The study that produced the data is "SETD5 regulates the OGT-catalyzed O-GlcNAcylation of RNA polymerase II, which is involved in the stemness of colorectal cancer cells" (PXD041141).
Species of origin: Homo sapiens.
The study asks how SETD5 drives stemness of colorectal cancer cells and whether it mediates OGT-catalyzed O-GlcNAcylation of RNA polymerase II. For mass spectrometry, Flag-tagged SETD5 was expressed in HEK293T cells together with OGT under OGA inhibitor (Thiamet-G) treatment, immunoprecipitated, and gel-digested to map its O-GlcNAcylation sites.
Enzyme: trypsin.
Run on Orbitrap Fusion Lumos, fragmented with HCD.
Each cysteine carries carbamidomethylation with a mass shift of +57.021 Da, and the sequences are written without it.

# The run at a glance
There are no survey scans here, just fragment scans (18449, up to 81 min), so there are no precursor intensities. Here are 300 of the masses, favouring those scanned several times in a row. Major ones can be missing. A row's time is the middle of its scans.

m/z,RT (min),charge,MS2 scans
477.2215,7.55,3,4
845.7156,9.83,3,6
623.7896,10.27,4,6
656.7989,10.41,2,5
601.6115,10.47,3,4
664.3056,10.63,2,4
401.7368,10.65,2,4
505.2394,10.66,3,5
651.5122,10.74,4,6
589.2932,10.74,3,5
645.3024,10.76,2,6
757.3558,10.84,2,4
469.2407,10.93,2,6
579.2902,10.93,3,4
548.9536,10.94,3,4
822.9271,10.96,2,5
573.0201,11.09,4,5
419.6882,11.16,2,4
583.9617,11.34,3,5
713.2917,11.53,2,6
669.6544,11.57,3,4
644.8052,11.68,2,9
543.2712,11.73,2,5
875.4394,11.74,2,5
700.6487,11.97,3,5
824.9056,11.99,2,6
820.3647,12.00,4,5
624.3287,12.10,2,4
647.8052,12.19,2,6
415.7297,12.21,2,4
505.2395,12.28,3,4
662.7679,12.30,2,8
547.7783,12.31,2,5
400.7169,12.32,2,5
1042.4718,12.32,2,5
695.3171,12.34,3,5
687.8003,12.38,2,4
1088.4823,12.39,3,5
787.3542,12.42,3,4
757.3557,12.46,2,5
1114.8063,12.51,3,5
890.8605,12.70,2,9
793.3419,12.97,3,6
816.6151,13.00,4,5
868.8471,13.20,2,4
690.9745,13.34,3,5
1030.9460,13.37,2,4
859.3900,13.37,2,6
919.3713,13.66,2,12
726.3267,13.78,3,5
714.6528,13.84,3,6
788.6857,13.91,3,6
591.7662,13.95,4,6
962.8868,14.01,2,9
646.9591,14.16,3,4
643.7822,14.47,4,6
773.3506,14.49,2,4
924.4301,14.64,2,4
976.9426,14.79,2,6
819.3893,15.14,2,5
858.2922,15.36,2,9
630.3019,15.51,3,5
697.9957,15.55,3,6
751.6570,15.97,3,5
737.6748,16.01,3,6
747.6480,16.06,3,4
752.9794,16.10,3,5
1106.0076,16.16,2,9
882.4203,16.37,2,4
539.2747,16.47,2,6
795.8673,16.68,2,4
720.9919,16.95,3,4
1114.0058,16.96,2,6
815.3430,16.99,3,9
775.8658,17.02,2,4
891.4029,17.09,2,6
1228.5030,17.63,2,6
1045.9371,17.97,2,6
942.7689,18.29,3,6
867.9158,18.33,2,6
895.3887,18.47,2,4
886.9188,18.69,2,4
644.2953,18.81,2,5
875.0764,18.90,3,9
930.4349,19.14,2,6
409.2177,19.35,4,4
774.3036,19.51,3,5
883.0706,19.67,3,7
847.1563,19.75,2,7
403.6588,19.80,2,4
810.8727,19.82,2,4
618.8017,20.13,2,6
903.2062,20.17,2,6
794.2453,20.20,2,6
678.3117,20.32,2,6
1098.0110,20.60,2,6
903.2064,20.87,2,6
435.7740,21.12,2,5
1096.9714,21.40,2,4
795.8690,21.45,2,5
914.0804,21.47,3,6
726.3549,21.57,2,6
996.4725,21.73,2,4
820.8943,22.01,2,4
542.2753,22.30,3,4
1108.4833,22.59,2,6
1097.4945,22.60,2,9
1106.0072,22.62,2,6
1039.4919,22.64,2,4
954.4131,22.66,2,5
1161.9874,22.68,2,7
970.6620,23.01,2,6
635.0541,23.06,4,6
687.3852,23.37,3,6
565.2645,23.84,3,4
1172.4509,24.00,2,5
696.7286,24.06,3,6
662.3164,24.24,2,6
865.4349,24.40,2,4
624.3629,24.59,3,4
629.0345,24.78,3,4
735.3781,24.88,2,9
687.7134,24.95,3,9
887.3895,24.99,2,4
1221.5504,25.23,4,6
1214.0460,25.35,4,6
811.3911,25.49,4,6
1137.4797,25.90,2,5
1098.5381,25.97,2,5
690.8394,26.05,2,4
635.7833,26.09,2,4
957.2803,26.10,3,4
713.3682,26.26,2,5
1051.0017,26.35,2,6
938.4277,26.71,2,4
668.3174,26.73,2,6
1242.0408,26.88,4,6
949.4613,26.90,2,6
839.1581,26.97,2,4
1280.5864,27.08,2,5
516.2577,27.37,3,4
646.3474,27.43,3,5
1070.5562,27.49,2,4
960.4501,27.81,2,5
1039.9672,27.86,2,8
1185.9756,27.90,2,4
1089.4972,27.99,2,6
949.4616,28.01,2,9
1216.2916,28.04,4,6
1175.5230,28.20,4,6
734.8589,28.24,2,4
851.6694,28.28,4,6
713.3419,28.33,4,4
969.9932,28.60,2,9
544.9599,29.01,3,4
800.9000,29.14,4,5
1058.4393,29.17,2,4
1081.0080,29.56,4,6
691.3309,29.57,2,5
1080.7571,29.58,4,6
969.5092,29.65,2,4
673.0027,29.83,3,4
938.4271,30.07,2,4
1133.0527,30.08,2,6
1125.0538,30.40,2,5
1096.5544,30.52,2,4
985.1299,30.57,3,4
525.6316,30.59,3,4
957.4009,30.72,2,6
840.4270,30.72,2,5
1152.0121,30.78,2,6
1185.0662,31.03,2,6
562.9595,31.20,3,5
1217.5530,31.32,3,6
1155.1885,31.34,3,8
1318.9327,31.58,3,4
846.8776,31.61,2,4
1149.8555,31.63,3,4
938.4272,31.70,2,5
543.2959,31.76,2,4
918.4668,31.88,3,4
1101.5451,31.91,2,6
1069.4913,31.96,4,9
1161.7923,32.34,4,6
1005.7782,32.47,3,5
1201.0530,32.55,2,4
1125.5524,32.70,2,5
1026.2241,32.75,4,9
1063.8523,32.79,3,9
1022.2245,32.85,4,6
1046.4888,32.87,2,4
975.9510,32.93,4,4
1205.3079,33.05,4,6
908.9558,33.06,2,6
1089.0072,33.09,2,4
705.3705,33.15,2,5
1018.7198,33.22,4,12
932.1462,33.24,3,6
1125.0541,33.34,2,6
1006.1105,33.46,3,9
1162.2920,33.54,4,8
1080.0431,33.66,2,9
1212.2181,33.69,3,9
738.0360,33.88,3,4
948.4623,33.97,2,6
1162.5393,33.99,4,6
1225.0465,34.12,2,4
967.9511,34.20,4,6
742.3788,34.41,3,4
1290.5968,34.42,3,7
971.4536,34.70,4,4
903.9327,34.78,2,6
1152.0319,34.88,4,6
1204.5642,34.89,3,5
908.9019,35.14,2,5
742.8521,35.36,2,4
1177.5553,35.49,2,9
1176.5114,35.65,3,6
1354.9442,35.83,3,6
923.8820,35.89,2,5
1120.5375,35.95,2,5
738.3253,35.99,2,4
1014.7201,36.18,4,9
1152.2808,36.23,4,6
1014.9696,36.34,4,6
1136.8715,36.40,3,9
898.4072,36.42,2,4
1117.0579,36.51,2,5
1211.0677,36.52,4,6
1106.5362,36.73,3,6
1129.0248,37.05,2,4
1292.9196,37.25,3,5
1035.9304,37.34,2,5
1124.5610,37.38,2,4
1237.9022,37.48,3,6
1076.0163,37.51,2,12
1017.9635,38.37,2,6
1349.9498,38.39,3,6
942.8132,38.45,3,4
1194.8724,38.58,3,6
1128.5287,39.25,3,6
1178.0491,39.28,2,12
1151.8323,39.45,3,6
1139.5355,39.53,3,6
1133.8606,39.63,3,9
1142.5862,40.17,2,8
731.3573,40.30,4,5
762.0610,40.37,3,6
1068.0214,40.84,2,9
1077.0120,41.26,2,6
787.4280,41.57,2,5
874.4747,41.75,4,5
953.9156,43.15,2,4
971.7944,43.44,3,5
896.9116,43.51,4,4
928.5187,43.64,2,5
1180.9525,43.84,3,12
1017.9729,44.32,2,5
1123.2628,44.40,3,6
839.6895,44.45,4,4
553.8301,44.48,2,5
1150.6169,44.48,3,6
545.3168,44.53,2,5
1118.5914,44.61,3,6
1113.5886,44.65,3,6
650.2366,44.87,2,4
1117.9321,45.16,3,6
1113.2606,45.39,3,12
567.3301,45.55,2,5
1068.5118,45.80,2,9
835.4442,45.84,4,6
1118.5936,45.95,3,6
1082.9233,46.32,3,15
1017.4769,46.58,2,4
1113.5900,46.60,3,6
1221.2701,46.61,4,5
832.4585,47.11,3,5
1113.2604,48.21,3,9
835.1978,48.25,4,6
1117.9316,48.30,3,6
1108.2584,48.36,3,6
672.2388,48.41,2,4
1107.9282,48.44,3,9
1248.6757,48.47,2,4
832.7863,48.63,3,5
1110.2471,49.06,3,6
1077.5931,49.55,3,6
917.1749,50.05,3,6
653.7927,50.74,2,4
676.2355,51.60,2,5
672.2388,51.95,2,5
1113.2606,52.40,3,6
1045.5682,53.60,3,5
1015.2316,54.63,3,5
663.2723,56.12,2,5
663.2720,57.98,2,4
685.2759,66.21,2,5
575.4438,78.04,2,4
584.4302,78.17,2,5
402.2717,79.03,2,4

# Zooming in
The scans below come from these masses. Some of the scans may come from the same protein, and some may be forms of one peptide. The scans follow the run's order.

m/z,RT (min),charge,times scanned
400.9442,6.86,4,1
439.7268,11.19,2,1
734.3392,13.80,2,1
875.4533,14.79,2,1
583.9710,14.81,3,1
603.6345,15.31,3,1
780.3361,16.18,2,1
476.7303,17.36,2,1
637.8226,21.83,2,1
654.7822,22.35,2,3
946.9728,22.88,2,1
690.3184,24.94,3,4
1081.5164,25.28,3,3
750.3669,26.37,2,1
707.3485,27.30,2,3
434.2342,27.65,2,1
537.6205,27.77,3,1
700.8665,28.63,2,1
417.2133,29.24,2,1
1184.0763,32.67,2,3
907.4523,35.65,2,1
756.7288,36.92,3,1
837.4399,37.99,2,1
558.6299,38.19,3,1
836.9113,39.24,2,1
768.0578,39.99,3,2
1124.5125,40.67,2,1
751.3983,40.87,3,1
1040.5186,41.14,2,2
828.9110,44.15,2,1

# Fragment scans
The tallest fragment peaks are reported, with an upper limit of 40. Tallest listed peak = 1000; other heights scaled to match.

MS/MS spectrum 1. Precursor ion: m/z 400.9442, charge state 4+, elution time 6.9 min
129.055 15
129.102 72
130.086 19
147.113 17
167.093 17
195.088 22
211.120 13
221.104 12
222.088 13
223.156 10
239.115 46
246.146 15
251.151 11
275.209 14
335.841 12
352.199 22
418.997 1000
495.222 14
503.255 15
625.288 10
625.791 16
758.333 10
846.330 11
Sequence: THLEDERDNSEKK
Match confidence: very likely
Source protein: RecQ-like DNA helicase BLM (BLM, P54132)
Assignments:
129.055 15 <none>
129.102 72 <y1-H2O>
130.086 19 <y1-NH3>
147.113 17 <y1>
167.093 17 <none>
195.088 22 <none>
211.120 13 <a2>
221.104 12 <b2-H2O>
222.088 13 <none>
223.156 10 <none>
239.115 46 <b2>
246.146 15 <y4++>
251.151 11 <none>
275.209 14 <y2>
335.841 12 <y8+++>
352.199 22 <b3>
418.997 1000 <none>
495.222 14 <none>
503.255 15 <y8++>
625.288 10 <y10++>
625.791 16 <none>
758.333 10 <none>
846.330 11 <none>

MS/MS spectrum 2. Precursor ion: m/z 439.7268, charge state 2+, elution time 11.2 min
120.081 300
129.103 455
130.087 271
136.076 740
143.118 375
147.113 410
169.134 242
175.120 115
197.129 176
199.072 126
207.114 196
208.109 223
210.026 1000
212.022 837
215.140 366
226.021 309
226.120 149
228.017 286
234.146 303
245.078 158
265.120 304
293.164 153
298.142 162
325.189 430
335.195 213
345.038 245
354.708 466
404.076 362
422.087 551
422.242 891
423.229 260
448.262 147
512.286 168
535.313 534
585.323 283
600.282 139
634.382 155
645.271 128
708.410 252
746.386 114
Sequence: EDVLSTSK
Match confidence: near certain
Source protein: RecQ-like DNA helicase BLM (BLM, P54132)
Assignments:
120.081 300 <none>
129.103 455 <y1-H2O>
130.087 271 <y1-NH3>
136.076 740 <none>
143.118 375 <none>
147.113 410 <y1>
169.134 242 <none>
175.120 115 <none>
197.129 176 <none>
199.072 126 <none>
207.114 196 <none>
208.109 223 <none>
210.026 1000 <none>
212.022 837 <none>
215.140 366 <none>
226.021 309 <none>
226.120 149 <none>
228.017 286 <none>
234.146 303 <y2>
245.078 158 <b2>
265.120 304 <none>
293.164 153 <none>
298.142 162 <none>
325.189 430 <none>
335.195 213 <y3>
345.038 245 <none>
354.708 466 <none>
404.076 362 <none>
422.087 551 <none>
422.242 891 <none>
423.229 260 <none>
448.262 147 <none>
512.286 168 <none>
535.313 534 <y5>
585.323 283 <none>
600.282 139 <none>
634.382 155 <y6>
645.271 128 <none>
708.410 252 <none>
746.386 114 <none>

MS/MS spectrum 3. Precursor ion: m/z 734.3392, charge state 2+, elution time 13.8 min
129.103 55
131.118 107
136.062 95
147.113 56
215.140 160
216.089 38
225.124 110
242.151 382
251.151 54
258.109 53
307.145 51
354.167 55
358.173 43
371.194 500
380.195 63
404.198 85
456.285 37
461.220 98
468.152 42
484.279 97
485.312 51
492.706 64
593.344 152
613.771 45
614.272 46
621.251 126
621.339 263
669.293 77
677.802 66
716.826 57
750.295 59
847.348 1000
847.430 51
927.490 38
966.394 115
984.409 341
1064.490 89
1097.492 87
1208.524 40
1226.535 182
Sequence: LQEIHPECGPCK
Match confidence: near certain
Source protein: General transcription factor 3C polypeptide 1 (GTF3C1, Q12789)
Assignments:
129.103 55 <y1-H2O>
131.118 107 <none>
136.062 95 <none>
147.113 56 <y1>
215.140 160 <none>
216.089 38 <none>
225.124 110 <b2-NH3>
242.151 382 <b2>
251.151 54 <internal-IH>
258.109 53 <internal-QE>
307.145 51 <y2>
354.167 55 <b3-NH3>
358.173 43 <none>
371.194 500 <b3>
380.195 63 <internal-EIH>
404.198 85 <y3>
456.285 37 <a4>
461.220 98 <y4>
468.152 42 <none>
484.279 97 <b4>
485.312 51 <none>
492.706 64 <y8++>
593.344 152 <a5>
613.771 45 <y10++>
614.272 46 <y10++ isotope>
621.251 126 <y5>
621.339 263 <b5>
669.293 77 <y11-NH3++>
677.802 66 <y11++>
716.826 57 <none>
750.295 59 <y6>
847.348 1000 <y7>
847.430 51 <b7>
927.490 38 <none>
966.394 115 <y8-H2O>
984.409 341 <y8>
1064.490 89 <b9>
1097.492 87 <y9>
1208.524 40 <y10-H2O>
1226.535 182 <y10>

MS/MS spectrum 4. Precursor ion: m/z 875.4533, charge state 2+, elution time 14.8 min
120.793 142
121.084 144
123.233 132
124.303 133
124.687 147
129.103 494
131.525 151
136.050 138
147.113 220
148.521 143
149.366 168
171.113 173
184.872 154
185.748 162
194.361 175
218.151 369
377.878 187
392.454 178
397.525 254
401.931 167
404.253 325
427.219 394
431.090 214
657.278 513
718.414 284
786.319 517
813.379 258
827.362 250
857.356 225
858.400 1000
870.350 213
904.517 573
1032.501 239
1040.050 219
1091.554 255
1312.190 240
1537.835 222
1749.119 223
Sequence: KTSSDNNVSVTNVSVAK
Match confidence: very likely
Source protein: RecQ-like DNA helicase BLM (BLM, P54132)
Assignments:
120.793 142 <none>
121.084 144 <none>
123.233 132 <none>
124.303 133 <none>
124.687 147 <none>
129.103 494 <y1-H2O>
131.525 151 <none>
136.050 138 <none>
147.113 220 <y1>
148.521 143 <none>
149.366 168 <none>
171.113 173 <none>
184.872 154 <none>
185.748 162 <none>
194.361 175 <none>
218.151 369 <y2>
377.878 187 <none>
392.454 178 <none>
397.525 254 <none>
401.931 167 <none>
404.253 325 <y4>
427.219 394 <none>
431.090 214 <none>
657.278 513 <none>
718.414 284 <y7>
786.319 517 <none>
813.379 258 <none>
827.362 250 <none>
857.356 225 <none>
858.400 1000 <none>
870.350 213 <none>
904.517 573 <y9>
1032.501 239 <b10>
1040.050 219 <none>
1091.554 255 <none>
1312.190 240 <none>
1537.835 222 <none>
1749.119 223 <none>

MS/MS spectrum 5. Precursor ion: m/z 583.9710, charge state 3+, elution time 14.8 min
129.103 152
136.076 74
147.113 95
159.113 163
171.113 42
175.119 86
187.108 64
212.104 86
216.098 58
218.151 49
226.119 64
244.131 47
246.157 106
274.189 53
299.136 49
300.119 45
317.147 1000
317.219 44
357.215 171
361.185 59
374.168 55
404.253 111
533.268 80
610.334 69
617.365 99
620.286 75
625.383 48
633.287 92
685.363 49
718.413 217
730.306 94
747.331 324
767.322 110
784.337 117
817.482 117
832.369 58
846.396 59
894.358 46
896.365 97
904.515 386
Same neutral mass as scan 4, in a different charge state and at about the same time. Shared peaks include scan 4's y1, y2, y4, y7 and y9.
Sequence: KTSSDNNVSVTNVSVAK
Match confidence: near certain
Source protein: RecQ-like DNA helicase BLM (BLM, P54132)
Assignments:
129.103 152 <y1-H2O>
136.076 74 <none>
147.113 95 <y1>
159.113 163 <y3++>
171.113 42 <internal-VA>
175.119 86 <none>
187.108 64 <internal-VS>
212.104 86 <none>
216.098 58 <internal-TN>
218.151 49 <y2>
226.119 64 <none>
244.131 47 <none>
246.157 106 <none>
274.189 53 <none>
299.136 49 <none>
300.119 45 <none>
317.147 1000 <b6++>
317.219 44 <y3>
357.215 171 <internal-VSVA>
361.185 59 <none>
374.168 55 <b7++>
404.253 111 <y4>
533.268 80 <none>
610.334 69 <none>
617.365 99 <y6>
620.286 75 <none>
625.383 48 <none>
633.287 92 <b6>
685.363 49 <none>
718.413 217 <y7>
730.306 94 <b7-NH3>
747.331 324 <b7>
767.322 110 <none>
784.337 117 <none>
817.482 117 <y8>
832.369 58 <none>
846.396 59 <b8>
894.358 46 <none>
896.365 97 <none>
904.515 386 <y9>

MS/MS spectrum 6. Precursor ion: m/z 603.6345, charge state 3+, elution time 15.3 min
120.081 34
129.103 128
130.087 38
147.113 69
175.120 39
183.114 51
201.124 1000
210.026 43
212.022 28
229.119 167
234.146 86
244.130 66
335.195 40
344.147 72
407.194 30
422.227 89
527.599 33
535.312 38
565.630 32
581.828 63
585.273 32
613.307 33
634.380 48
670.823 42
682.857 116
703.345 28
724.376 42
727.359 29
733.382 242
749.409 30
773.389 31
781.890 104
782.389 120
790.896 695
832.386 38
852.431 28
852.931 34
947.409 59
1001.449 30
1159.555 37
Compared with scan 2, the neutral mass is about 930.44 Da heavier. Shared peaks include that scan's y1, y2, y3, y5 and y6.
Sequence: DLDTSDRKEDVLSTSK
Match confidence: near certain
Source protein: RecQ-like DNA helicase BLM (BLM, P54132)
Assignments:
120.081 34 <none>
129.103 128 <y1-H2O>
130.087 38 <y1-NH3>
147.113 69 <y1>
175.120 39 <none>
183.114 51 <none>
201.124 1000 <a2>
210.026 43 <none>
212.022 28 <none>
229.119 167 <b2>
234.146 86 <y2>
244.130 66 <none>
335.195 40 <y3>
344.147 72 <b3>
407.194 30 <none>
422.227 89 <y4>
527.599 33 <y14+++>
535.312 38 <y5>
565.630 32 <none>
581.828 63 <y10++>
585.273 32 <none>
613.307 33 <none>
634.380 48 <y6>
670.823 42 <none>
682.857 116 <y12++>
703.345 28 <none>
724.376 42 <y13-H2O++>
727.359 29 <none>
733.382 242 <y13++>
749.409 30 <y7>
773.389 31 <none>
781.890 104 <y14-H2O++>
782.389 120 <y14-NH3++>
790.896 695 <y14++>
832.386 38 <none>
852.431 28 <none>
852.931 34 <none>
947.409 59 <none>
1001.449 30 <none>
1159.555 37 <none>

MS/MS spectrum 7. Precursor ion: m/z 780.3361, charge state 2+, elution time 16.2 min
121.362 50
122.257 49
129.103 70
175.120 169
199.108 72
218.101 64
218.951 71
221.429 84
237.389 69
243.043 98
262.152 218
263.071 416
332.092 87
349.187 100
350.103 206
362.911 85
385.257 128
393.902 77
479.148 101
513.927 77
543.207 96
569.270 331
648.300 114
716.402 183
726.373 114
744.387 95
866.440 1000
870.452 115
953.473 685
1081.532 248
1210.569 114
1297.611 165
Sequence: M[+15.9949]DSEQSPSIGYSSR
Match confidence: near certain
Source protein: Endoribonuclease Dicer (DICER1, Q9UPY3)
Assignments:
121.362 50 <none>
122.257 49 <none>
129.103 70 <none>
175.120 169 <y1>
199.108 72 <none>
218.101 64 <none>
218.951 71 <none>
221.429 84 <none>
237.389 69 <none>
243.043 98 <none>
262.152 218 <y2>
263.071 416 <b2>
332.092 87 <b3-H2O>
349.187 100 <y3>
350.103 206 <b3>
362.911 85 <none>
385.257 128 <none>
393.902 77 <none>
479.148 101 <b4>
513.927 77 <none>
543.207 96 <b5-CH4SO>
569.270 331 <y5>
648.300 114 <none>
716.402 183 <none>
726.373 114 <none>
744.387 95 <none>
866.440 1000 <y8>
870.452 115 <none>
953.473 685 <y9>
1081.532 248 <y10>
1210.569 114 <y11>
1297.611 165 <y12>

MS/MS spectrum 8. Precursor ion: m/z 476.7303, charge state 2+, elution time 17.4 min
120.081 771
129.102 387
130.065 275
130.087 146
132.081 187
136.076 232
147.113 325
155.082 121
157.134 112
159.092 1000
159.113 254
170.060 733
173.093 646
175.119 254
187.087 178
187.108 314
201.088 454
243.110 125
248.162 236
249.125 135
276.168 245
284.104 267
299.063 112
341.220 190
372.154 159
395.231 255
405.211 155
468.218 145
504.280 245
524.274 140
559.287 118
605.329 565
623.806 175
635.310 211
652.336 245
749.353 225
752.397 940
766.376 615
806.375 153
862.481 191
Sequence: WNQEFTK
Match confidence: near certain
Source protein: Endoribonuclease Dicer (DICER1, Q9UPY3)
Assignments:
120.081 771 <imm F>
129.102 387 <y1-H2O>
130.065 275 <none>
130.087 146 <y1-NH3>
132.081 187 <none>
136.076 232 <none>
147.113 325 <y1>
155.082 121 <none>
157.134 112 <none>
159.092 1000 <imm W>
159.113 254 <none>
170.060 733 <none>
173.093 646 <none>
175.119 254 <none>
187.087 178 <none>
187.108 314 <none>
201.088 454 <none>
243.110 125 <none>
248.162 236 <y2>
249.125 135 <none>
276.168 245 <none>
284.104 267 <b2-NH3>
299.063 112 <none>
341.220 190 <none>
372.154 159 <internal-NQE>
395.231 255 <y3>
405.211 155 <none>
468.218 145 <p-NH3++>
504.280 245 <none>
524.274 140 <y4>
559.287 118 <none>
605.329 565 <none>
623.806 175 <none>
635.310 211 <y5-NH3>
652.336 245 <y5>
749.353 225 <y6-NH3>
752.397 940 <none>
766.376 615 <y6>
806.375 153 <none>
862.481 191 <none>

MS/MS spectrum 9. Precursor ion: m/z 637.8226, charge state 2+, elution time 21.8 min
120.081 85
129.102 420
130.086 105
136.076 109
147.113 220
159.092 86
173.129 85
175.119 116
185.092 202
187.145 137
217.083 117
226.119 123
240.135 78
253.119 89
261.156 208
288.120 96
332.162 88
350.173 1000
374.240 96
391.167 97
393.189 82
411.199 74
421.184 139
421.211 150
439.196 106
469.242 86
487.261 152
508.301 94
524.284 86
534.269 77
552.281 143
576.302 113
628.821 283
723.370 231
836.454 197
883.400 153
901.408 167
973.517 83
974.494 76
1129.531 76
Sequence: EATHLFSDLNK
Match confidence: near certain
Source protein: DNA topoisomerase 2-binding protein 1 (TOPBP1, Q92547)
Assignments:
120.081 85 <imm F>
129.102 420 <y1-H2O>
130.086 105 <y1-NH3>
136.076 109 <none>
147.113 220 <y1>
159.092 86 <none>
173.129 85 <none>
175.119 116 <none>
185.092 202 <none>
187.145 137 <none>
217.083 117 <none>
226.119 123 <none>
240.135 78 <none>
253.119 89 <none>
261.156 208 <y2>
288.120 96 <none>
332.162 88 <none>
350.173 1000 <none>
374.240 96 <y3>
391.167 97 <none>
393.189 82 <none>
411.199 74 <a4>
421.184 139 <b4-H2O>
421.211 150 <none>
439.196 106 <b4>
469.242 86 <none>
487.261 152 <y8++>
508.301 94 <none>
524.284 86 <a5>
534.269 77 <b5-H2O>
552.281 143 <b5>
576.302 113 <y5>
628.821 283 <p-H2O++>
723.370 231 <y6>
836.454 197 <y7>
883.400 153 <b8-H2O>
901.408 167 <b8>
973.517 83 <y8>
974.494 76 <none>
1129.531 76 <none>

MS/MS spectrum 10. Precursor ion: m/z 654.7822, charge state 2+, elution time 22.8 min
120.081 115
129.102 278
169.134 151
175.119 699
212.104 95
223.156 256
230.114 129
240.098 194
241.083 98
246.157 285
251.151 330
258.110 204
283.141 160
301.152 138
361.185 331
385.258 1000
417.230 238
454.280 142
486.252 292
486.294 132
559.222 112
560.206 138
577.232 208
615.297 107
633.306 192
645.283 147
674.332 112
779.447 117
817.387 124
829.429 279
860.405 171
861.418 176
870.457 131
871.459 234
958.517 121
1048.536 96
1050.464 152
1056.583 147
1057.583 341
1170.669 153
Sequence: unidentified

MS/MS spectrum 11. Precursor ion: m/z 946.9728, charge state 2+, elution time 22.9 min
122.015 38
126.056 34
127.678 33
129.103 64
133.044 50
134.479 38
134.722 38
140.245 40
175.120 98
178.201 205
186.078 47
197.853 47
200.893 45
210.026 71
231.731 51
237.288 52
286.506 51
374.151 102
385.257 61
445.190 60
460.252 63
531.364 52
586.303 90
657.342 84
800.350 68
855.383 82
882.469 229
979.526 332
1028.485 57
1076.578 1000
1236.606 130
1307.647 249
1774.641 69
Sequence: VLCNVACPPPPVEGQQK
Match confidence: very likely
Source protein: Protein virilizer homolog (VIRMA, Q69YN4)
Assignments:
122.015 38 <none>
126.056 34 <none>
127.678 33 <none>
129.103 64 <y1-H2O>
133.044 50 <imm C(cam)>
134.479 38 <none>
134.722 38 <none>
140.245 40 <none>
175.120 98 <none>
178.201 205 <none>
186.078 47 <none>
197.853 47 <none>
200.893 45 <none>
210.026 71 <none>
231.731 51 <none>
237.288 52 <none>
286.506 51 <none>
374.151 102 <internal-CNV>
385.257 61 <none>
445.190 60 <internal-CNVA>
460.252 63 <y4>
531.364 52 <none>
586.303 90 <b5>
657.342 84 <b6>
800.350 68 <b7-NH3>
855.383 82 <none>
882.469 229 <y8>
979.526 332 <y9>
1028.485 57 <none>
1076.578 1000 <y10>
1236.606 130 <y11>
1307.647 249 <y12>
1774.641 69 <none>

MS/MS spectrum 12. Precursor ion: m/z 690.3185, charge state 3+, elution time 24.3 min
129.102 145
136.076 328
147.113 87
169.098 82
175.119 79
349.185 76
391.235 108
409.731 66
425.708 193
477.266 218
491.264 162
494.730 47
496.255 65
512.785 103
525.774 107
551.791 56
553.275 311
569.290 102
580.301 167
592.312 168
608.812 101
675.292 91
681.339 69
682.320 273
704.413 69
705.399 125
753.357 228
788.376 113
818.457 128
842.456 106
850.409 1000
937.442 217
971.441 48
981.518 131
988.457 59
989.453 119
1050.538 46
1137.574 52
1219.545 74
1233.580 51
Sequence: HCQVFHKCAFCPMAFK isolated at M+1
Match confidence: toss-up
Close rivals: M[+15.9949]TEDSQRNFRSVYYEK (long shot)
Source protein: Zinc finger protein 592 (ZNF592, Q92610), if the peptide is right
Assignments for the first candidate:
129.102 145 <y1-H2O>
136.076 328 <none>
147.113 87 <y1>
169.098 82 <none>
175.119 79 <none>
349.185 76 <none>
391.235 108 <none>
409.731 66 <none>
425.708 193 <none>
477.266 218 <none>
491.264 162 <none>
494.730 47 <none>
496.255 65 <y4>
512.785 103 <none>
525.774 107 <none>
551.791 56 <none>
553.275 311 <none>
569.290 102 <none>
580.301 167 <none>
592.312 168 <none>
608.812 101 <none>
675.292 91 <none>
681.339 69 <none>
682.320 273 <none>
704.413 69 <none>
705.399 125 <none>
753.357 228 <none>
788.376 113 <none>
818.457 128 <none>
842.456 106 <none>
850.409 1000 <none>
937.442 217 <b7>
971.441 48 <y8>
981.518 131 <none>
988.457 59 <none>
989.453 119 <none>
1050.538 46 <none>
1137.574 52 <none>
1219.545 74 <none>
1233.580 51 <none>

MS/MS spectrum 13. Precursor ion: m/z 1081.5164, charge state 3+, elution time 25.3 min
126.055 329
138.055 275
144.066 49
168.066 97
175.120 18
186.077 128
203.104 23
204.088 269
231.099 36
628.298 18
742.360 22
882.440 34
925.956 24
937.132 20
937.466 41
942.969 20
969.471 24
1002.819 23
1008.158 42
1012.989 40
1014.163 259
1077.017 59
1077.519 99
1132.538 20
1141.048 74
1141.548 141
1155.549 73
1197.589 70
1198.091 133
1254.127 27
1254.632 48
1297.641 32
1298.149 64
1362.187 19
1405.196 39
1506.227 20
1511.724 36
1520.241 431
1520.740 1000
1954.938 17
Sequence: unassigned

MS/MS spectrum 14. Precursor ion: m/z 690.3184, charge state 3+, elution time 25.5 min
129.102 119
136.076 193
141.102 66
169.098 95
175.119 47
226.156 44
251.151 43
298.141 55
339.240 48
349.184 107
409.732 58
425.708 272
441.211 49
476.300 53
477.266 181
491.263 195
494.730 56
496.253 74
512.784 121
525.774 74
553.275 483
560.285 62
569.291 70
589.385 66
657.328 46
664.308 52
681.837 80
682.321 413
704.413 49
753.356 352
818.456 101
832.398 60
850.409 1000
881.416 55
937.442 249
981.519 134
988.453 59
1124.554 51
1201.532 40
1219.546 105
Sequence: HCQVFHKCAFCPMAFK isolated at M+1
Match confidence: long shot
Source protein: Zinc finger protein 592 (ZNF592, Q92610), if the peptide is right
Assignments:
129.102 119 <y1-H2O>
136.076 193 <none>
141.102 66 <none>
169.098 95 <none>
175.119 47 <none>
226.156 44 <none>
251.151 43 <none>
298.141 55 <none>
339.240 48 <none>
349.184 107 <none>
409.732 58 <none>
425.708 272 <none>
441.211 49 <none>
476.300 53 <none>
477.266 181 <none>
491.263 195 <none>
494.730 56 <none>
496.253 74 <y4>
512.784 121 <none>
525.774 74 <none>
553.275 483 <none>
560.285 62 <none>
569.291 70 <none>
589.385 66 <none>
657.328 46 <none>
664.308 52 <none>
681.837 80 <none>
682.321 413 <none>
704.413 49 <none>
753.356 352 <y6>
818.456 101 <none>
832.398 60 <none>
850.409 1000 <none>
881.416 55 <none>
937.442 249 <b7>
981.519 134 <none>
988.453 59 <none>
1124.554 51 <none>
1201.532 40 <none>
1219.546 105 <none>

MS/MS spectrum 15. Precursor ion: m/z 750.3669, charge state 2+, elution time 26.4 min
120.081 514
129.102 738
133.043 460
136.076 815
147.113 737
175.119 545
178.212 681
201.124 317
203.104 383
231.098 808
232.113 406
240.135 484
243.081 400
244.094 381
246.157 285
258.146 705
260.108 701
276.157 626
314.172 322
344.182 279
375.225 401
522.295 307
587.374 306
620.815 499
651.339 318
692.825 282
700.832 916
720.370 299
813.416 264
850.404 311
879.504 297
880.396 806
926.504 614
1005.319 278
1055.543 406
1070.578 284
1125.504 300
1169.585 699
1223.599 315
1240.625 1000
Sequence: VCANEFKEFVEK
Match confidence: near certain
Source protein: General transcription factor 3C polypeptide 1 (GTF3C1, Q12789)
Assignments:
120.081 514 <imm F>
129.102 738 <y1-H2O>
133.043 460 <imm C(cam)>
136.076 815 <none>
147.113 737 <y1>
175.119 545 <none>
178.212 681 <none>
201.124 317 <none>
203.104 383 <none>
231.098 808 <none>
232.113 406 <a2>
240.135 484 <none>
243.081 400 <none>
244.094 381 <internal-NE>
246.157 285 <none>
258.146 705 <y2-H2O>
260.108 701 <b2>
276.157 626 <y2>
314.172 322 <none>
344.182 279 <none>
375.225 401 <y3>
522.295 307 <y4>
587.374 306 <none>
620.815 499 <y10++>
651.339 318 <y5>
692.825 282 <none>
700.832 916 <y11++>
720.370 299 <none>
813.416 264 <none>
850.404 311 <none>
879.504 297 <none>
880.396 806 <none>
926.504 614 <y7>
1005.319 278 <none>
1055.543 406 <y8>
1070.578 284 <none>
1125.504 300 <b9>
1169.585 699 <y9>
1223.599 315 <y10-NH3>
1240.625 1000 <y10>

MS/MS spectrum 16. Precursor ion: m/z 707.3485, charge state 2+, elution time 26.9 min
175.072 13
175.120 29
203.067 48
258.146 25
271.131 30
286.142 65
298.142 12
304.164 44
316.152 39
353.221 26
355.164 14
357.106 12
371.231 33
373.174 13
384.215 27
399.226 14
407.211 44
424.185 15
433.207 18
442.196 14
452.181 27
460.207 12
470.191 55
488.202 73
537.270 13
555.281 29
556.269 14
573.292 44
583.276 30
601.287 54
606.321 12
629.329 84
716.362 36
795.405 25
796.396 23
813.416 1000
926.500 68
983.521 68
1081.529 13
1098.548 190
Sequence: none found
Some peaks fit a peptide that may have been co-isolated: SDLNGLPSPVEER, 2+, precursor 706.86. Ions: 175.120 (y1), 203.067 (b2), 304.164 (y2), 316.152 (b3), 433.207 (y3), 629.329 (y5), 716.362 (y6), 813.416 (y7), 926.500 (y8), 983.521 (y9)

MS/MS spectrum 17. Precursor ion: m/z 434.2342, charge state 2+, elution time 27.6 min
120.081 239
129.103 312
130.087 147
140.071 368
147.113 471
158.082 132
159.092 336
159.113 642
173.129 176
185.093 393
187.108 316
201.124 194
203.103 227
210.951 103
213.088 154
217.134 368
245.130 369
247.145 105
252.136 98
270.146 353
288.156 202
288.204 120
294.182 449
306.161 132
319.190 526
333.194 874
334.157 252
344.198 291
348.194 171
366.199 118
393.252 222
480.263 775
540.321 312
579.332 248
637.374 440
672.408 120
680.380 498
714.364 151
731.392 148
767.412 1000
Sequence: ETPFVFK
Match confidence: near certain
Source protein: Endoribonuclease Dicer (DICER1, Q9UPY3)
Assignments:
120.081 239 <imm F>
129.103 312 <y1-H2O>
130.087 147 <y1-NH3>
140.071 368 <none>
147.113 471 <y1>
158.082 132 <none>
159.092 336 <none>
159.113 642 <none>
173.129 176 <none>
185.093 393 <none>
187.108 316 <none>
201.124 194 <none>
203.103 227 <a2>
210.951 103 <none>
213.088 154 <b2-H2O>
217.134 368 <none>
245.130 369 <none>
247.145 105 <none>
252.136 98 <none>
270.146 353 <none>
288.156 202 <none>
288.204 120 <none>
294.182 449 <y2>
306.161 132 <none>
319.190 526 <y5++>
333.194 874 <none>
334.157 252 <none>
344.198 291 <internal-PFV>
348.194 171 <none>
366.199 118 <none>
393.252 222 <y3>
480.263 775 <none>
540.321 312 <y4>
579.332 248 <none>
637.374 440 <y5>
672.408 120 <none>
680.380 498 <none>
714.364 151 <none>
731.392 148 <none>
767.412 1000 <none>
Probable second peptide in the scan: VSTVFWK, 2+, precursor 433.74. Ions: 187.108 (b2), 288.156 (b3), 333.194 (y2), 480.263 (y3), 579.332 (y4), 680.380 (y5), 767.412 (y6)

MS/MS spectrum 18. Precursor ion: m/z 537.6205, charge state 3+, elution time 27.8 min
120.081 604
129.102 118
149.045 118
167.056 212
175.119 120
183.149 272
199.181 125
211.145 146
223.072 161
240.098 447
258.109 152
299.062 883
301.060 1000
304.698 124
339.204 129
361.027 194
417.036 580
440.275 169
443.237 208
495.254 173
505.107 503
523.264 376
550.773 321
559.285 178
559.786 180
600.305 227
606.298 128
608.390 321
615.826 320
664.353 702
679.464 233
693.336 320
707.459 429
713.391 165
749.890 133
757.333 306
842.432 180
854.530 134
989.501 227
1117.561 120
Sequence: ILRPQVFSM[+15.9949]SFNR
Match confidence: very likely
Source protein: RecQ-like DNA helicase BLM (BLM, P54132)
Assignments:
120.081 604 <imm F>
129.102 118 <none>
149.045 118 <none>
167.056 212 <none>
175.119 120 <y1>
183.149 272 <none>
199.181 125 <a2>
211.145 146 <none>
223.072 161 <none>
240.098 447 <none>
258.109 152 <none>
299.062 883 <none>
301.060 1000 <none>
304.698 124 <b5++>
339.204 129 <none>
361.027 194 <none>
417.036 580 <none>
440.275 169 <none>
443.237 208 <none>
495.254 173 <none>
505.107 503 <none>
523.264 376 <y4>
550.773 321 <none>
559.285 178 <internal-PQVFS>
559.786 180 <none>
600.305 227 <none>
606.298 128 <y5-CH4SO>
608.390 321 <b5>
615.826 320 <none>
664.353 702 <none>
679.464 233 <a6>
693.336 320 <y6-CH4SO>
707.459 429 <b6>
713.391 165 <none>
749.890 133 <none>
757.333 306 <y6>
842.432 180 <none>
854.530 134 <b7>
989.501 227 <none>
1117.561 120 <none>

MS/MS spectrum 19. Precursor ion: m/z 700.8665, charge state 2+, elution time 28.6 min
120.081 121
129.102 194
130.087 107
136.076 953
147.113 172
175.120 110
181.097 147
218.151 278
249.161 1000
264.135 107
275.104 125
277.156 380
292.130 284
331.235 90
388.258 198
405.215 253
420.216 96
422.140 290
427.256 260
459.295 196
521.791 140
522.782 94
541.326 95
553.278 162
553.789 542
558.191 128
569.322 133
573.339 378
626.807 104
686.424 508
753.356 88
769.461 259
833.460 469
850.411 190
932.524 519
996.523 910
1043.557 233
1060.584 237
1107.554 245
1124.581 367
Sequence: LYQYM[+15.9949]LNAGLAK
Match confidence: near certain
Source protein: General transcription factor 3C polypeptide 1 (GTF3C1, Q12789)
Assignments:
120.081 121 <none>
129.102 194 <y1-H2O>
130.087 107 <y1-NH3>
136.076 953 <imm Y>
147.113 172 <y1>
175.120 110 <none>
181.097 147 <none>
218.151 278 <y2>
249.161 1000 <a2>
264.135 107 <internal-YQ-CO>
275.104 125 <none>
277.156 380 <b2>
292.130 284 <internal-YQ>
331.235 90 <y3>
388.258 198 <y4>
405.215 253 <b3>
420.216 96 <none>
422.140 290 <none>
427.256 260 <none>
459.295 196 <y5>
521.791 140 <none>
522.782 94 <none>
541.326 95 <none>
553.278 162 <none>
553.789 542 <none>
558.191 128 <none>
569.322 133 <none>
573.339 378 <y6>
626.807 104 <none>
686.424 508 <y7>
753.356 88 <none>
769.461 259 <y8-CH4SO>
833.460 469 <y8>
850.411 190 <none>
932.524 519 <y9-CH4SO>
996.523 910 <y9>
1043.557 233 <none>
1060.584 237 <y10-CH4SO>
1107.554 245 <y10-NH3>
1124.581 367 <y10>

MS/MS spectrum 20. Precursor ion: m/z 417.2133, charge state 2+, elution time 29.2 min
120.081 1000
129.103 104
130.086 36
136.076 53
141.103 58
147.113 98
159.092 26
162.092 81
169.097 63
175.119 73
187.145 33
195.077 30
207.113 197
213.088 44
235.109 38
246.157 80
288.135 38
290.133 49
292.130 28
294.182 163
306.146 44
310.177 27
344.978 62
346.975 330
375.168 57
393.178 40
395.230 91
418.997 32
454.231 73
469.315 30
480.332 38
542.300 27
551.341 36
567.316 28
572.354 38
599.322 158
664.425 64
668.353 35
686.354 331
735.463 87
Sequence: FSGFTFK
Match confidence: near certain
Source protein: RecQ-like DNA helicase BLM (BLM, P54132)
Assignments:
120.081 1000 <imm F>
129.103 104 <y1-H2O>
130.086 36 <y1-NH3>
136.076 53 <none>
141.103 58 <none>
147.113 98 <y1>
159.092 26 <none>
162.092 81 <none>
169.097 63 <none>
175.119 73 <none>
187.145 33 <none>
195.077 30 <none>
207.113 197 <a2>
213.088 44 <none>
235.109 38 <b2>
246.157 80 <none>
288.135 38 <internal-GFT-H2O>
290.133 49 <none>
292.130 28 <b3>
294.182 163 <y2>
306.146 44 <internal-GFT>
310.177 27 <none>
344.978 62 <none>
346.975 330 <none>
375.168 57 <none>
393.178 40 <internal-SGFT>
395.230 91 <y3>
418.997 32 <none>
454.231 73 <none>
469.315 30 <none>
480.332 38 <none>
542.300 27 <y4>
551.341 36 <none>
567.316 28 <none>
572.354 38 <none>
599.322 158 <y5>
664.425 64 <none>
668.353 35 <none>
686.354 331 <y6>
735.463 87 <none>

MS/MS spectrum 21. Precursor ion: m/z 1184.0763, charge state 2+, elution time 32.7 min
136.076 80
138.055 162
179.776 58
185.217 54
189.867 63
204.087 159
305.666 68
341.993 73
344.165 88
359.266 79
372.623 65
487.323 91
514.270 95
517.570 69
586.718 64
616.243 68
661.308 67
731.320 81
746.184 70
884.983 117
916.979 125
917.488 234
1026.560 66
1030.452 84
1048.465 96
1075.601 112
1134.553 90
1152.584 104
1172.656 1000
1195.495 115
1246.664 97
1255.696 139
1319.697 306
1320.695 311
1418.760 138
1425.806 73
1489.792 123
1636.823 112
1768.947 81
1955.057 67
Sequence: STSDGSPVM[+15.9949]AVM[+15.9949]PGTTDTIQVLK
Match confidence: very likely
Source protein: Endoribonuclease Dicer (DICER1, Q9UPY3)
Assignments:
136.076 80 <none>
138.055 162 <none>
179.776 58 <none>
185.217 54 <none>
189.867 63 <none>
204.087 159 <none>
305.666 68 <none>
341.993 73 <none>
344.165 88 <internal-PVM[+15.9949]>
359.266 79 <y3>
372.623 65 <none>
487.323 91 <y4>
514.270 95 <internal-PVM[+15.9949]AV>
517.570 69 <none>
586.718 64 <none>
616.243 68 <none>
661.308 67 <internal-PVM[+15.9949]AVM[+15.9949]>
731.320 81 <b8>
746.184 70 <none>
884.983 117 <y17-CH4SO++>
916.979 125 <y17++>
917.488 234 <y17++ isotope>
1026.560 66 <none>
1030.452 84 <b11-H2O>
1048.465 96 <b11>
1075.601 112 <y10>
1134.553 90 <none>
1152.584 104 <none>
1172.656 1000 <y11>
1195.495 115 <b12>
1246.664 97 <none>
1255.696 139 <y12-CH4SO>
1319.697 306 <y12>
1320.695 311 <y12 isotope>
1418.760 138 <y13>
1425.806 73 <none>
1489.792 123 <y14>
1636.823 112 <y15>
1768.947 81 <y17-CH4SO>
1955.057 67 <none>

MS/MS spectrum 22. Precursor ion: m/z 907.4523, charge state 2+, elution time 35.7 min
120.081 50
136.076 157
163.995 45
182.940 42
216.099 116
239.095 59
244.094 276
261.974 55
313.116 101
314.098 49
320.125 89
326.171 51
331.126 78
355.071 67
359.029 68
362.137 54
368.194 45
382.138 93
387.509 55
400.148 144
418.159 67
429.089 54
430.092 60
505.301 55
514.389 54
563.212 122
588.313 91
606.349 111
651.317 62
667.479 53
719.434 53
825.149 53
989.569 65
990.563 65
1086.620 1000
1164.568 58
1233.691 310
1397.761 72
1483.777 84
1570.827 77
Sequence: NESSYFPGNVLTSTAVK
Match confidence: near certain
Source protein: RecQ-like DNA helicase BLM (BLM, P54132)
Assignments:
120.081 50 <imm F>
136.076 157 <imm Y>
163.995 45 <none>
182.940 42 <none>
216.099 116 <a2>
239.095 59 <none>
244.094 276 <b2>
261.974 55 <none>
313.116 101 <b3-H2O>
314.098 49 <b3-NH3>
320.125 89 <none>
326.171 51 <none>
331.126 78 <b3>
355.071 67 <none>
359.029 68 <none>
362.137 54 <none>
368.194 45 <internal-PGNV>
382.138 93 <none>
387.509 55 <none>
400.148 144 <b4-H2O>
418.159 67 <b4>
429.089 54 <none>
430.092 60 <none>
505.301 55 <y5>
514.389 54 <none>
563.212 122 <b5-H2O>
588.313 91 <none>
606.349 111 <y6>
651.317 62 <none>
667.479 53 <none>
719.434 53 <y7>
825.149 53 <none>
989.569 65 <y10>
990.563 65 <y10 isotope>
1086.620 1000 <y11>
1164.568 58 <none>
1233.691 310 <y12>
1397.761 72 <none>
1483.777 84 <y14>
1570.827 77 <y15>

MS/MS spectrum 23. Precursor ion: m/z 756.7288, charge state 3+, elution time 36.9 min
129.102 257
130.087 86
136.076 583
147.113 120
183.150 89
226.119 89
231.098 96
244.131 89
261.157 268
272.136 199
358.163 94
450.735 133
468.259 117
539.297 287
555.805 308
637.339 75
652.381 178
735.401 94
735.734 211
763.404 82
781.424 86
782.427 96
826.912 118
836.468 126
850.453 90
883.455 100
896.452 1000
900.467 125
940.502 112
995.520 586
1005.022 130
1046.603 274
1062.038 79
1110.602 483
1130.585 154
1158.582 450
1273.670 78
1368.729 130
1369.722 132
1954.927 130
Sequence: RDPVALEDVYPIHM[+15.9949]ILENK
Match confidence: near certain
Source protein: General transcription factor 3C polypeptide 1 (GTF3C1, Q12789)
Assignments:
129.102 257 <y1-H2O>
130.087 86 <y1-NH3>
136.076 583 <imm Y>
147.113 120 <y1>
183.150 89 <none>
226.119 89 <b4-NH3++>
231.098 96 <none>
244.131 89 <y2-NH3>
261.157 268 <y2>
272.136 199 <b2>
358.163 94 <internal-LED>
450.735 133 <y7++>
468.259 117 <b4>
539.297 287 <b5>
555.805 308 <y9++>
637.339 75 <y10++>
652.381 178 <b6>
735.401 94 <p-CH4SO+++>
735.734 211 <p-CH4SO+++ isotope>
763.404 82 <y6>
781.424 86 <b7>
782.427 96 <none>
826.912 118 <b14++>
836.468 126 <y7-CH4SO>
850.453 90 <none>
883.455 100 <b15++>
896.452 1000 <b8>
900.467 125 <y7>
940.502 112 <none>
995.520 586 <b9>
1005.022 130 <none>
1046.603 274 <y9-CH4SO>
1062.038 79 <none>
1110.602 483 <y9>
1130.585 154 <a10>
1158.582 450 <b10>
1273.670 78 <y10>
1368.729 130 <b12>
1369.722 132 <b12 isotope>
1954.927 130 <none>

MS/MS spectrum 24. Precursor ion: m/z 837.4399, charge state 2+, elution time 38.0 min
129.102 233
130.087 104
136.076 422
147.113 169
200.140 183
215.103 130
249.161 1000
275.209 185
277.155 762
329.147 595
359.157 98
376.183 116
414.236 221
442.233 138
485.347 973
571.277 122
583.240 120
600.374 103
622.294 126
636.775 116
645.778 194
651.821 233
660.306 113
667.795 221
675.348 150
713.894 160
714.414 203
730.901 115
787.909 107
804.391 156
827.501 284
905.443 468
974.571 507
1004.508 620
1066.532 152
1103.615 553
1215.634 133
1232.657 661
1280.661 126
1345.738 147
Sequence: VDNLEEFLNDPLKK
Match confidence: near certain
Source protein: General transcription factor 3C polypeptide 1 (GTF3C1, Q12789)
Assignments:
129.102 233 <y1-H2O>
130.087 104 <y1-NH3>
136.076 422 <none>
147.113 169 <y1>
200.140 183 <none>
215.103 130 <b2>
249.161 1000 <none>
275.209 185 <y2>
277.155 762 <none>
329.147 595 <b3>
359.157 98 <none>
376.183 116 <none>
414.236 221 <a4>
442.233 138 <b4>
485.347 973 <y4>
571.277 122 <b5>
583.240 120 <none>
600.374 103 <y5>
622.294 126 <none>
636.775 116 <none>
645.778 194 <none>
651.821 233 <none>
660.306 113 <none>
667.795 221 <none>
675.348 150 <none>
713.894 160 <none>
714.414 203 <y6>
730.901 115 <none>
787.909 107 <y13++>
804.391 156 <none>
827.501 284 <y7>
905.443 468 <none>
974.571 507 <y8>
1004.508 620 <none>
1066.532 152 <none>
1103.615 553 <y9>
1215.634 133 <y10-NH3>
1232.657 661 <y10>
1280.661 126 <none>
1345.738 147 <y11>

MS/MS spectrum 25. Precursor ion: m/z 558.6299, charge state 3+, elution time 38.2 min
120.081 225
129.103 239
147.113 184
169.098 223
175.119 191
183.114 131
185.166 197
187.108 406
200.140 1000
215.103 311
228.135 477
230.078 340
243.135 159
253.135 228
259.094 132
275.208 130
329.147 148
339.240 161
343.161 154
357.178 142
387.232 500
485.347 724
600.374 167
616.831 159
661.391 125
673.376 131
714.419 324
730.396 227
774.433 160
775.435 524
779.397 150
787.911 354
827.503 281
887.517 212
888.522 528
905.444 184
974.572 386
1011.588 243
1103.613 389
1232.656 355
The same neutral mass as scan 24, at another charge and at about the same time. Recurring here: scan 24's y4, y5, y6, y7, y8, y9, y10 and y13++.
Sequence: VDNLEEFLNDPLKK
Match confidence: near certain
Source protein: General transcription factor 3C polypeptide 1 (GTF3C1, Q12789)
Assignments:
120.081 225 <imm F>
129.103 239 <y1-H2O>
147.113 184 <y1>
169.098 223 <none>
175.119 191 <none>
183.114 131 <none>
185.166 197 <none>
187.108 406 <a2>
200.140 1000 <internal-NL-CO>
215.103 311 <b2>
228.135 477 <internal-NL>
230.078 340 <internal-DN>
243.135 159 <internal-LE>
253.135 228 <none>
259.094 132 <internal-EE>
275.208 130 <y2>
329.147 148 <b3>
339.240 161 <internal-PLK>
343.161 154 <internal-DNL>
357.178 142 <internal-NLE>
387.232 500 <none>
485.347 724 <y4>
600.374 167 <y5>
616.831 159 <y10++>
661.391 125 <none>
673.376 131 <y11++>
714.419 324 <y6>
730.396 227 <y12++>
774.433 160 <none>
775.435 524 <none>
779.397 150 <y13-NH3++>
787.911 354 <y13++>
827.503 281 <y7>
887.517 212 <none>
888.522 528 <none>
905.444 184 <none>
974.572 386 <y8>
1011.588 243 <none>
1103.613 389 <y9>
1232.656 355 <y10>

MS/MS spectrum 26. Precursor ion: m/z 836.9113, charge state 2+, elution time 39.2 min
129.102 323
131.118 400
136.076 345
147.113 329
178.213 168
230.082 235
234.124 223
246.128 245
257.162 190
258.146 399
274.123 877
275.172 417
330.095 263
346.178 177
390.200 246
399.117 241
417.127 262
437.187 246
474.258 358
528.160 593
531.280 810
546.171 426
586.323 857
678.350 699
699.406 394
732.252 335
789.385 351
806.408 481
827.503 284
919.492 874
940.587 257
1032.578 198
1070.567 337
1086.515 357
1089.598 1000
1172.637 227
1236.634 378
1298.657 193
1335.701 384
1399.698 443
Sequence: LCYM[+15.9949]GLLQFGPTEK
Match confidence: near certain
Source protein: General transcription factor 3C polypeptide 1 (GTF3C1, Q12789)
Assignments:
129.102 323 <y1-H2O>
131.118 400 <none>
136.076 345 <imm Y>
147.113 329 <y1>
178.213 168 <none>
230.082 235 <none>
234.124 223 <none>
246.128 245 <a2>
257.162 190 <none>
258.146 399 <y2-H2O>
274.123 877 <b2>
275.172 417 <none>
330.095 263 <none>
346.178 177 <none>
390.200 246 <none>
399.117 241 <none>
417.127 262 <none>
437.187 246 <b3>
474.258 358 <y4>
528.160 593 <internal-CYM[+15.9949]G>
531.280 810 <y5>
546.171 426 <none>
586.323 857 <none>
678.350 699 <y6>
699.406 394 <none>
732.252 335 <none>
789.385 351 <y7-NH3>
806.408 481 <y7>
827.503 284 <none>
919.492 874 <y8>
940.587 257 <none>
1032.578 198 <y9>
1070.567 337 <none>
1086.515 357 <none>
1089.598 1000 <y10>
1172.637 227 <y11-CH4SO>
1236.634 378 <y11>
1298.657 193 <none>
1335.701 384 <y12-CH4SO>
1399.698 443 <y12>

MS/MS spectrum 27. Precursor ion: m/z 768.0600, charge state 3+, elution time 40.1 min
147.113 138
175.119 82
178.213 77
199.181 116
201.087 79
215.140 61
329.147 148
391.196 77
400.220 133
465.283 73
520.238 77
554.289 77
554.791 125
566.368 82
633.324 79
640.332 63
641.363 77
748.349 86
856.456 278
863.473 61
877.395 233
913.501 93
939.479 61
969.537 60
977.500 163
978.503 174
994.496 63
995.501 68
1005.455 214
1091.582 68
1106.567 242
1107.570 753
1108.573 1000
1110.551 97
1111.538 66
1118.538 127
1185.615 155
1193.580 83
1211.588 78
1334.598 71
Sequence: none found

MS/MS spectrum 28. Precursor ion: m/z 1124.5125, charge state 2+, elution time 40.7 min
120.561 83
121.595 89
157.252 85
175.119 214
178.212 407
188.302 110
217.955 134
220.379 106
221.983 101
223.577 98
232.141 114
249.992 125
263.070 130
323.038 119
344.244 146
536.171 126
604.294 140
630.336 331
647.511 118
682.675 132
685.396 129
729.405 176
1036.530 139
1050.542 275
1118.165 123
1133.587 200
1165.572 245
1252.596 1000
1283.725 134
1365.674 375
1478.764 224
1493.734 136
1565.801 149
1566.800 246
Sequence: GEM[+15.9949]DSFSLISDSAYVAQNAAR
Match confidence: near certain
Source protein: Activating signal cointegrator 1 complex subunit 3 (ASCC3, Q8N3C0)
Assignments:
120.561 83 <none>
121.595 89 <none>
157.252 85 <none>
175.119 214 <y1>
178.212 407 <none>
188.302 110 <none>
217.955 134 <none>
220.379 106 <none>
221.983 101 <none>
223.577 98 <none>
232.141 114 <none>
249.992 125 <none>
263.070 130 <internal-M[+15.9949]D>
323.038 119 <none>
344.244 146 <none>
536.171 126 <b5>
604.294 140 <none>
630.336 331 <y6>
647.511 118 <none>
682.675 132 <none>
685.396 129 <none>
729.405 176 <y7>
1036.530 139 <none>
1050.542 275 <y10>
1118.165 123 <none>
1133.587 200 <none>
1165.572 245 <y11>
1252.596 1000 <y12>
1283.725 134 <none>
1365.674 375 <y13>
1478.764 224 <y14>
1493.734 136 <none>
1565.801 149 <y15>
1566.800 246 <y15 isotope>

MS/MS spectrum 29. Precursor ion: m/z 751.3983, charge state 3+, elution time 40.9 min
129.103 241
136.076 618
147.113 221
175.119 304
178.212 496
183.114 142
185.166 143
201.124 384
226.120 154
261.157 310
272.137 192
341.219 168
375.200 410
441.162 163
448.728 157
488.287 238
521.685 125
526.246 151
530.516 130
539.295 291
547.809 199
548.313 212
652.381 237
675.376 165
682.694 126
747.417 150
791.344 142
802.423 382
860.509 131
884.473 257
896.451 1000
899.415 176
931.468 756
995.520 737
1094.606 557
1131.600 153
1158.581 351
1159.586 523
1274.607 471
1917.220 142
Relative to scan 23, this peptide measures about 15.99 Da lighter. The peaks in common include that scan's b2, b5, b6, b8, b9, b10, y1 and y2. Moved by the same mass, divided by the ion's charge: that scan's y6 to 747.417, y7 to 884.473, y9 to 1094.606, y9++ to 547.809.
Sequence: RDPVALEDVYPIHMILENK
Match confidence: near certain
Source protein: General transcription factor 3C polypeptide 1 (GTF3C1, Q12789)
Assignments:
129.103 241 <y1-H2O>
136.076 618 <imm Y>
147.113 221 <y1>
175.119 304 <none>
178.212 496 <none>
183.114 142 <none>
185.166 143 <none>
201.124 384 <none>
226.120 154 <b4-NH3++>
261.157 310 <y2>
272.137 192 <b2>
341.219 168 <none>
375.200 410 <none>
441.162 163 <none>
448.728 157 <b8++>
488.287 238 <none>
521.685 125 <none>
526.246 151 <none>
530.516 130 <none>
539.295 291 <b5>
547.809 199 <y9++>
548.313 212 <y9++ isotope>
652.381 237 <b6>
675.376 165 <none>
682.694 126 <none>
747.417 150 <y6>
791.344 142 <none>
802.423 382 <none>
860.509 131 <none>
884.473 257 <y7>
896.451 1000 <b8>
899.415 176 <none>
931.468 756 <none>
995.520 737 <b9>
1094.606 557 <y9>
1131.600 153 <none>
1158.581 351 <b10>
1159.586 523 <none>
1274.607 471 <none>
1917.220 142 <none>

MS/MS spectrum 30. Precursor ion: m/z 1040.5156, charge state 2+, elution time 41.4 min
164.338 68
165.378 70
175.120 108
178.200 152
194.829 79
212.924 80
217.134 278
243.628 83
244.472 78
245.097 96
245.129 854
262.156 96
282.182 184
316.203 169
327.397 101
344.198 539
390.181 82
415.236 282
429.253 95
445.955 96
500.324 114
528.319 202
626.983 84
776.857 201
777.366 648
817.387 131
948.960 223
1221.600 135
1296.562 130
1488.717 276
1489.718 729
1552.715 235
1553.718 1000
Sequence: ALPFVPM[+15.9949]SYQLSQTYYR
Match confidence: very likely
Source protein: General transcription factor 3C polypeptide 1 (GTF3C1, Q12789)
Assignments:
164.338 68 <none>
165.378 70 <none>
175.120 108 <y1>
178.200 152 <none>
194.829 79 <none>
212.924 80 <none>
217.134 278 <none>
243.628 83 <none>
244.472 78 <none>
245.097 96 <none>
245.129 854 <none>
262.156 96 <none>
282.182 184 <b3>
316.203 169 <none>
327.397 101 <none>
344.198 539 <none>
390.181 82 <none>
415.236 282 <none>
429.253 95 <b4>
445.955 96 <none>
500.324 114 <a5>
528.319 202 <b5>
626.983 84 <none>
776.857 201 <y12++>
777.366 648 <none>
817.387 131 <y6>
948.960 223 <none>
1221.600 135 <y9>
1296.562 130 <none>
1488.717 276 <y12-CH4SO>
1489.718 729 <none>
1552.715 235 <y12>
1553.718 1000 <none>

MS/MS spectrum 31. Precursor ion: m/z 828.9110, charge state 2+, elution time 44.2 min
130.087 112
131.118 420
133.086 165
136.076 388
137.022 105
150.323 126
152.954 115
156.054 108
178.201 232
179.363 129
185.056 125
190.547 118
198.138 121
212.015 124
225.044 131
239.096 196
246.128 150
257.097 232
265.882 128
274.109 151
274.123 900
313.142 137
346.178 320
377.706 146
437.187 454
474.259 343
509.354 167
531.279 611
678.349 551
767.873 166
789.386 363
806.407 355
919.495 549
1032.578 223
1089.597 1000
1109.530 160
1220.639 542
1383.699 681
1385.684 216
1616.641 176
Compared with scan 26, the neutral mass is about 16.00 Da lighter. The peaks in common include that scan's b3, y4, y5, y6, y7, y8, y9 and y10. Shifted by that mass: that scan's y11 to 1220.639, y12 to 1383.699.
Sequence: LCYMGLLQFGPTEK
Match confidence: near certain
Source protein: General transcription factor 3C polypeptide 1 (GTF3C1, Q12789)
Assignments:
130.087 112 <y1-NH3>
131.118 420 <none>
133.086 165 <none>
136.076 388 <imm Y>
137.022 105 <none>
150.323 126 <none>
152.954 115 <none>
156.054 108 <none>
178.201 232 <none>
179.363 129 <none>
185.056 125 <none>
190.547 118 <none>
198.138 121 <none>
212.015 124 <none>
225.044 131 <none>
239.096 196 <none>
246.128 150 <a2>
257.097 232 <none>
265.882 128 <none>
274.109 151 <none>
274.123 900 <b2>
313.142 137 <none>
346.178 320 <none>
377.706 146 <none>
437.187 454 <b3>
474.259 343 <y4>
509.354 167 <none>
531.279 611 <y5>
678.349 551 <y6>
767.873 166 <none>
789.386 363 <y7-NH3>
806.407 355 <y7>
919.495 549 <y8>
1032.578 223 <y9>
1089.597 1000 <y10>
1109.530 160 <b9-NH3>
1220.639 542 <y11>
1383.699 681 <y12>
1385.684 216 <none>
1616.641 176 <none>

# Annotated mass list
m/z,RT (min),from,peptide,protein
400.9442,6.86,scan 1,THLEDERDNSEKK,BLM
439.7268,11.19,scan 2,EDVLSTSK,BLM
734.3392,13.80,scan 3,LQEIHPECGPCK,GTF3C1
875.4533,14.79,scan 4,KTSSDNNVSVTNVSVAK,BLM
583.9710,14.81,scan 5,KTSSDNNVSVTNVSVAK,BLM
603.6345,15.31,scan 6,DLDTSDRKEDVLSTSK,BLM
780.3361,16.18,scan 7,M[+15.9949]DSEQSPSIGYSSR,DICER1
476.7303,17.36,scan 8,WNQEFTK,DICER1
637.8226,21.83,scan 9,EATHLFSDLNK,TOPBP1
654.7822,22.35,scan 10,unknown,-
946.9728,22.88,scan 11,VLCNVACPPPPVEGQQK,VIRMA
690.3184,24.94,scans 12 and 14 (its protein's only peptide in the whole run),HCQVFHKCAFCPMAFK isolated at M+1 (uncertain),"ZNF592, if the peptide is right (rests on one peptide)"
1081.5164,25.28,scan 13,unknown,-
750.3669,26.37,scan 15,VCANEFKEFVEK,GTF3C1
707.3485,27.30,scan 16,unknown,-
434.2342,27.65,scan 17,ETPFVFK,DICER1
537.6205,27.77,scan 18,ILRPQVFSM[+15.9949]SFNR,BLM
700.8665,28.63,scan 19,LYQYM[+15.9949]LNAGLAK,GTF3C1
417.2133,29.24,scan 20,FSGFTFK,BLM
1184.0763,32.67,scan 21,STSDGSPVM[+15.9949]AVM[+15.9949]PGTTDTIQVLK,DICER1
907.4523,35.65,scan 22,NESSYFPGNVLTSTAVK,BLM
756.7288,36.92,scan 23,RDPVALEDVYPIHM[+15.9949]ILENK,GTF3C1
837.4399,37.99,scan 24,VDNLEEFLNDPLKK,GTF3C1
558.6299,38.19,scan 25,VDNLEEFLNDPLKK,GTF3C1
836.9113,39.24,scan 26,LCYM[+15.9949]GLLQFGPTEK,GTF3C1
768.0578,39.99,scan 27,unknown,-
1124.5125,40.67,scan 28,GEM[+15.9949]DSFSLISDSAYVAQNAAR,ASCC3
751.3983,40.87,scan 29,RDPVALEDVYPIHMILENK,GTF3C1
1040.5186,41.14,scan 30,ALPFVPM[+15.9949]SYQLSQTYYR,GTF3C1
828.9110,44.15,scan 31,LCYMGLLQFGPTEK,GTF3C1

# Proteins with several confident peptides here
- Scans 1, 2, 4, 5, 6, 18, 20 and 22: 7 peptides of RecQ-like DNA helicase BLM (BLM, P54132). These scans cover residues 32-38, 40-56, 260-272, 324-339, 515-531 and 847-859 of its 1417 residues.
- Scans 3, 15, 19, 23, 24, 25, 26, 29, 30 and 31: 7 peptides of General transcription factor 3C polypeptide 1 (GTF3C1, Q12789). These scans cover residues 89-107, 293-304, 310-321, 927-940, 972-985, 1362-1373 and 1493-1509 of its 2109 residues.
- Scans 7, 8, 17 and 21: 4 peptides of Endoribonuclease Dicer (DICER1, Q9UPY3). These scans cover residues 138-144, 917-923, 1250-1272 and 1275-1288 of its 1922 residues.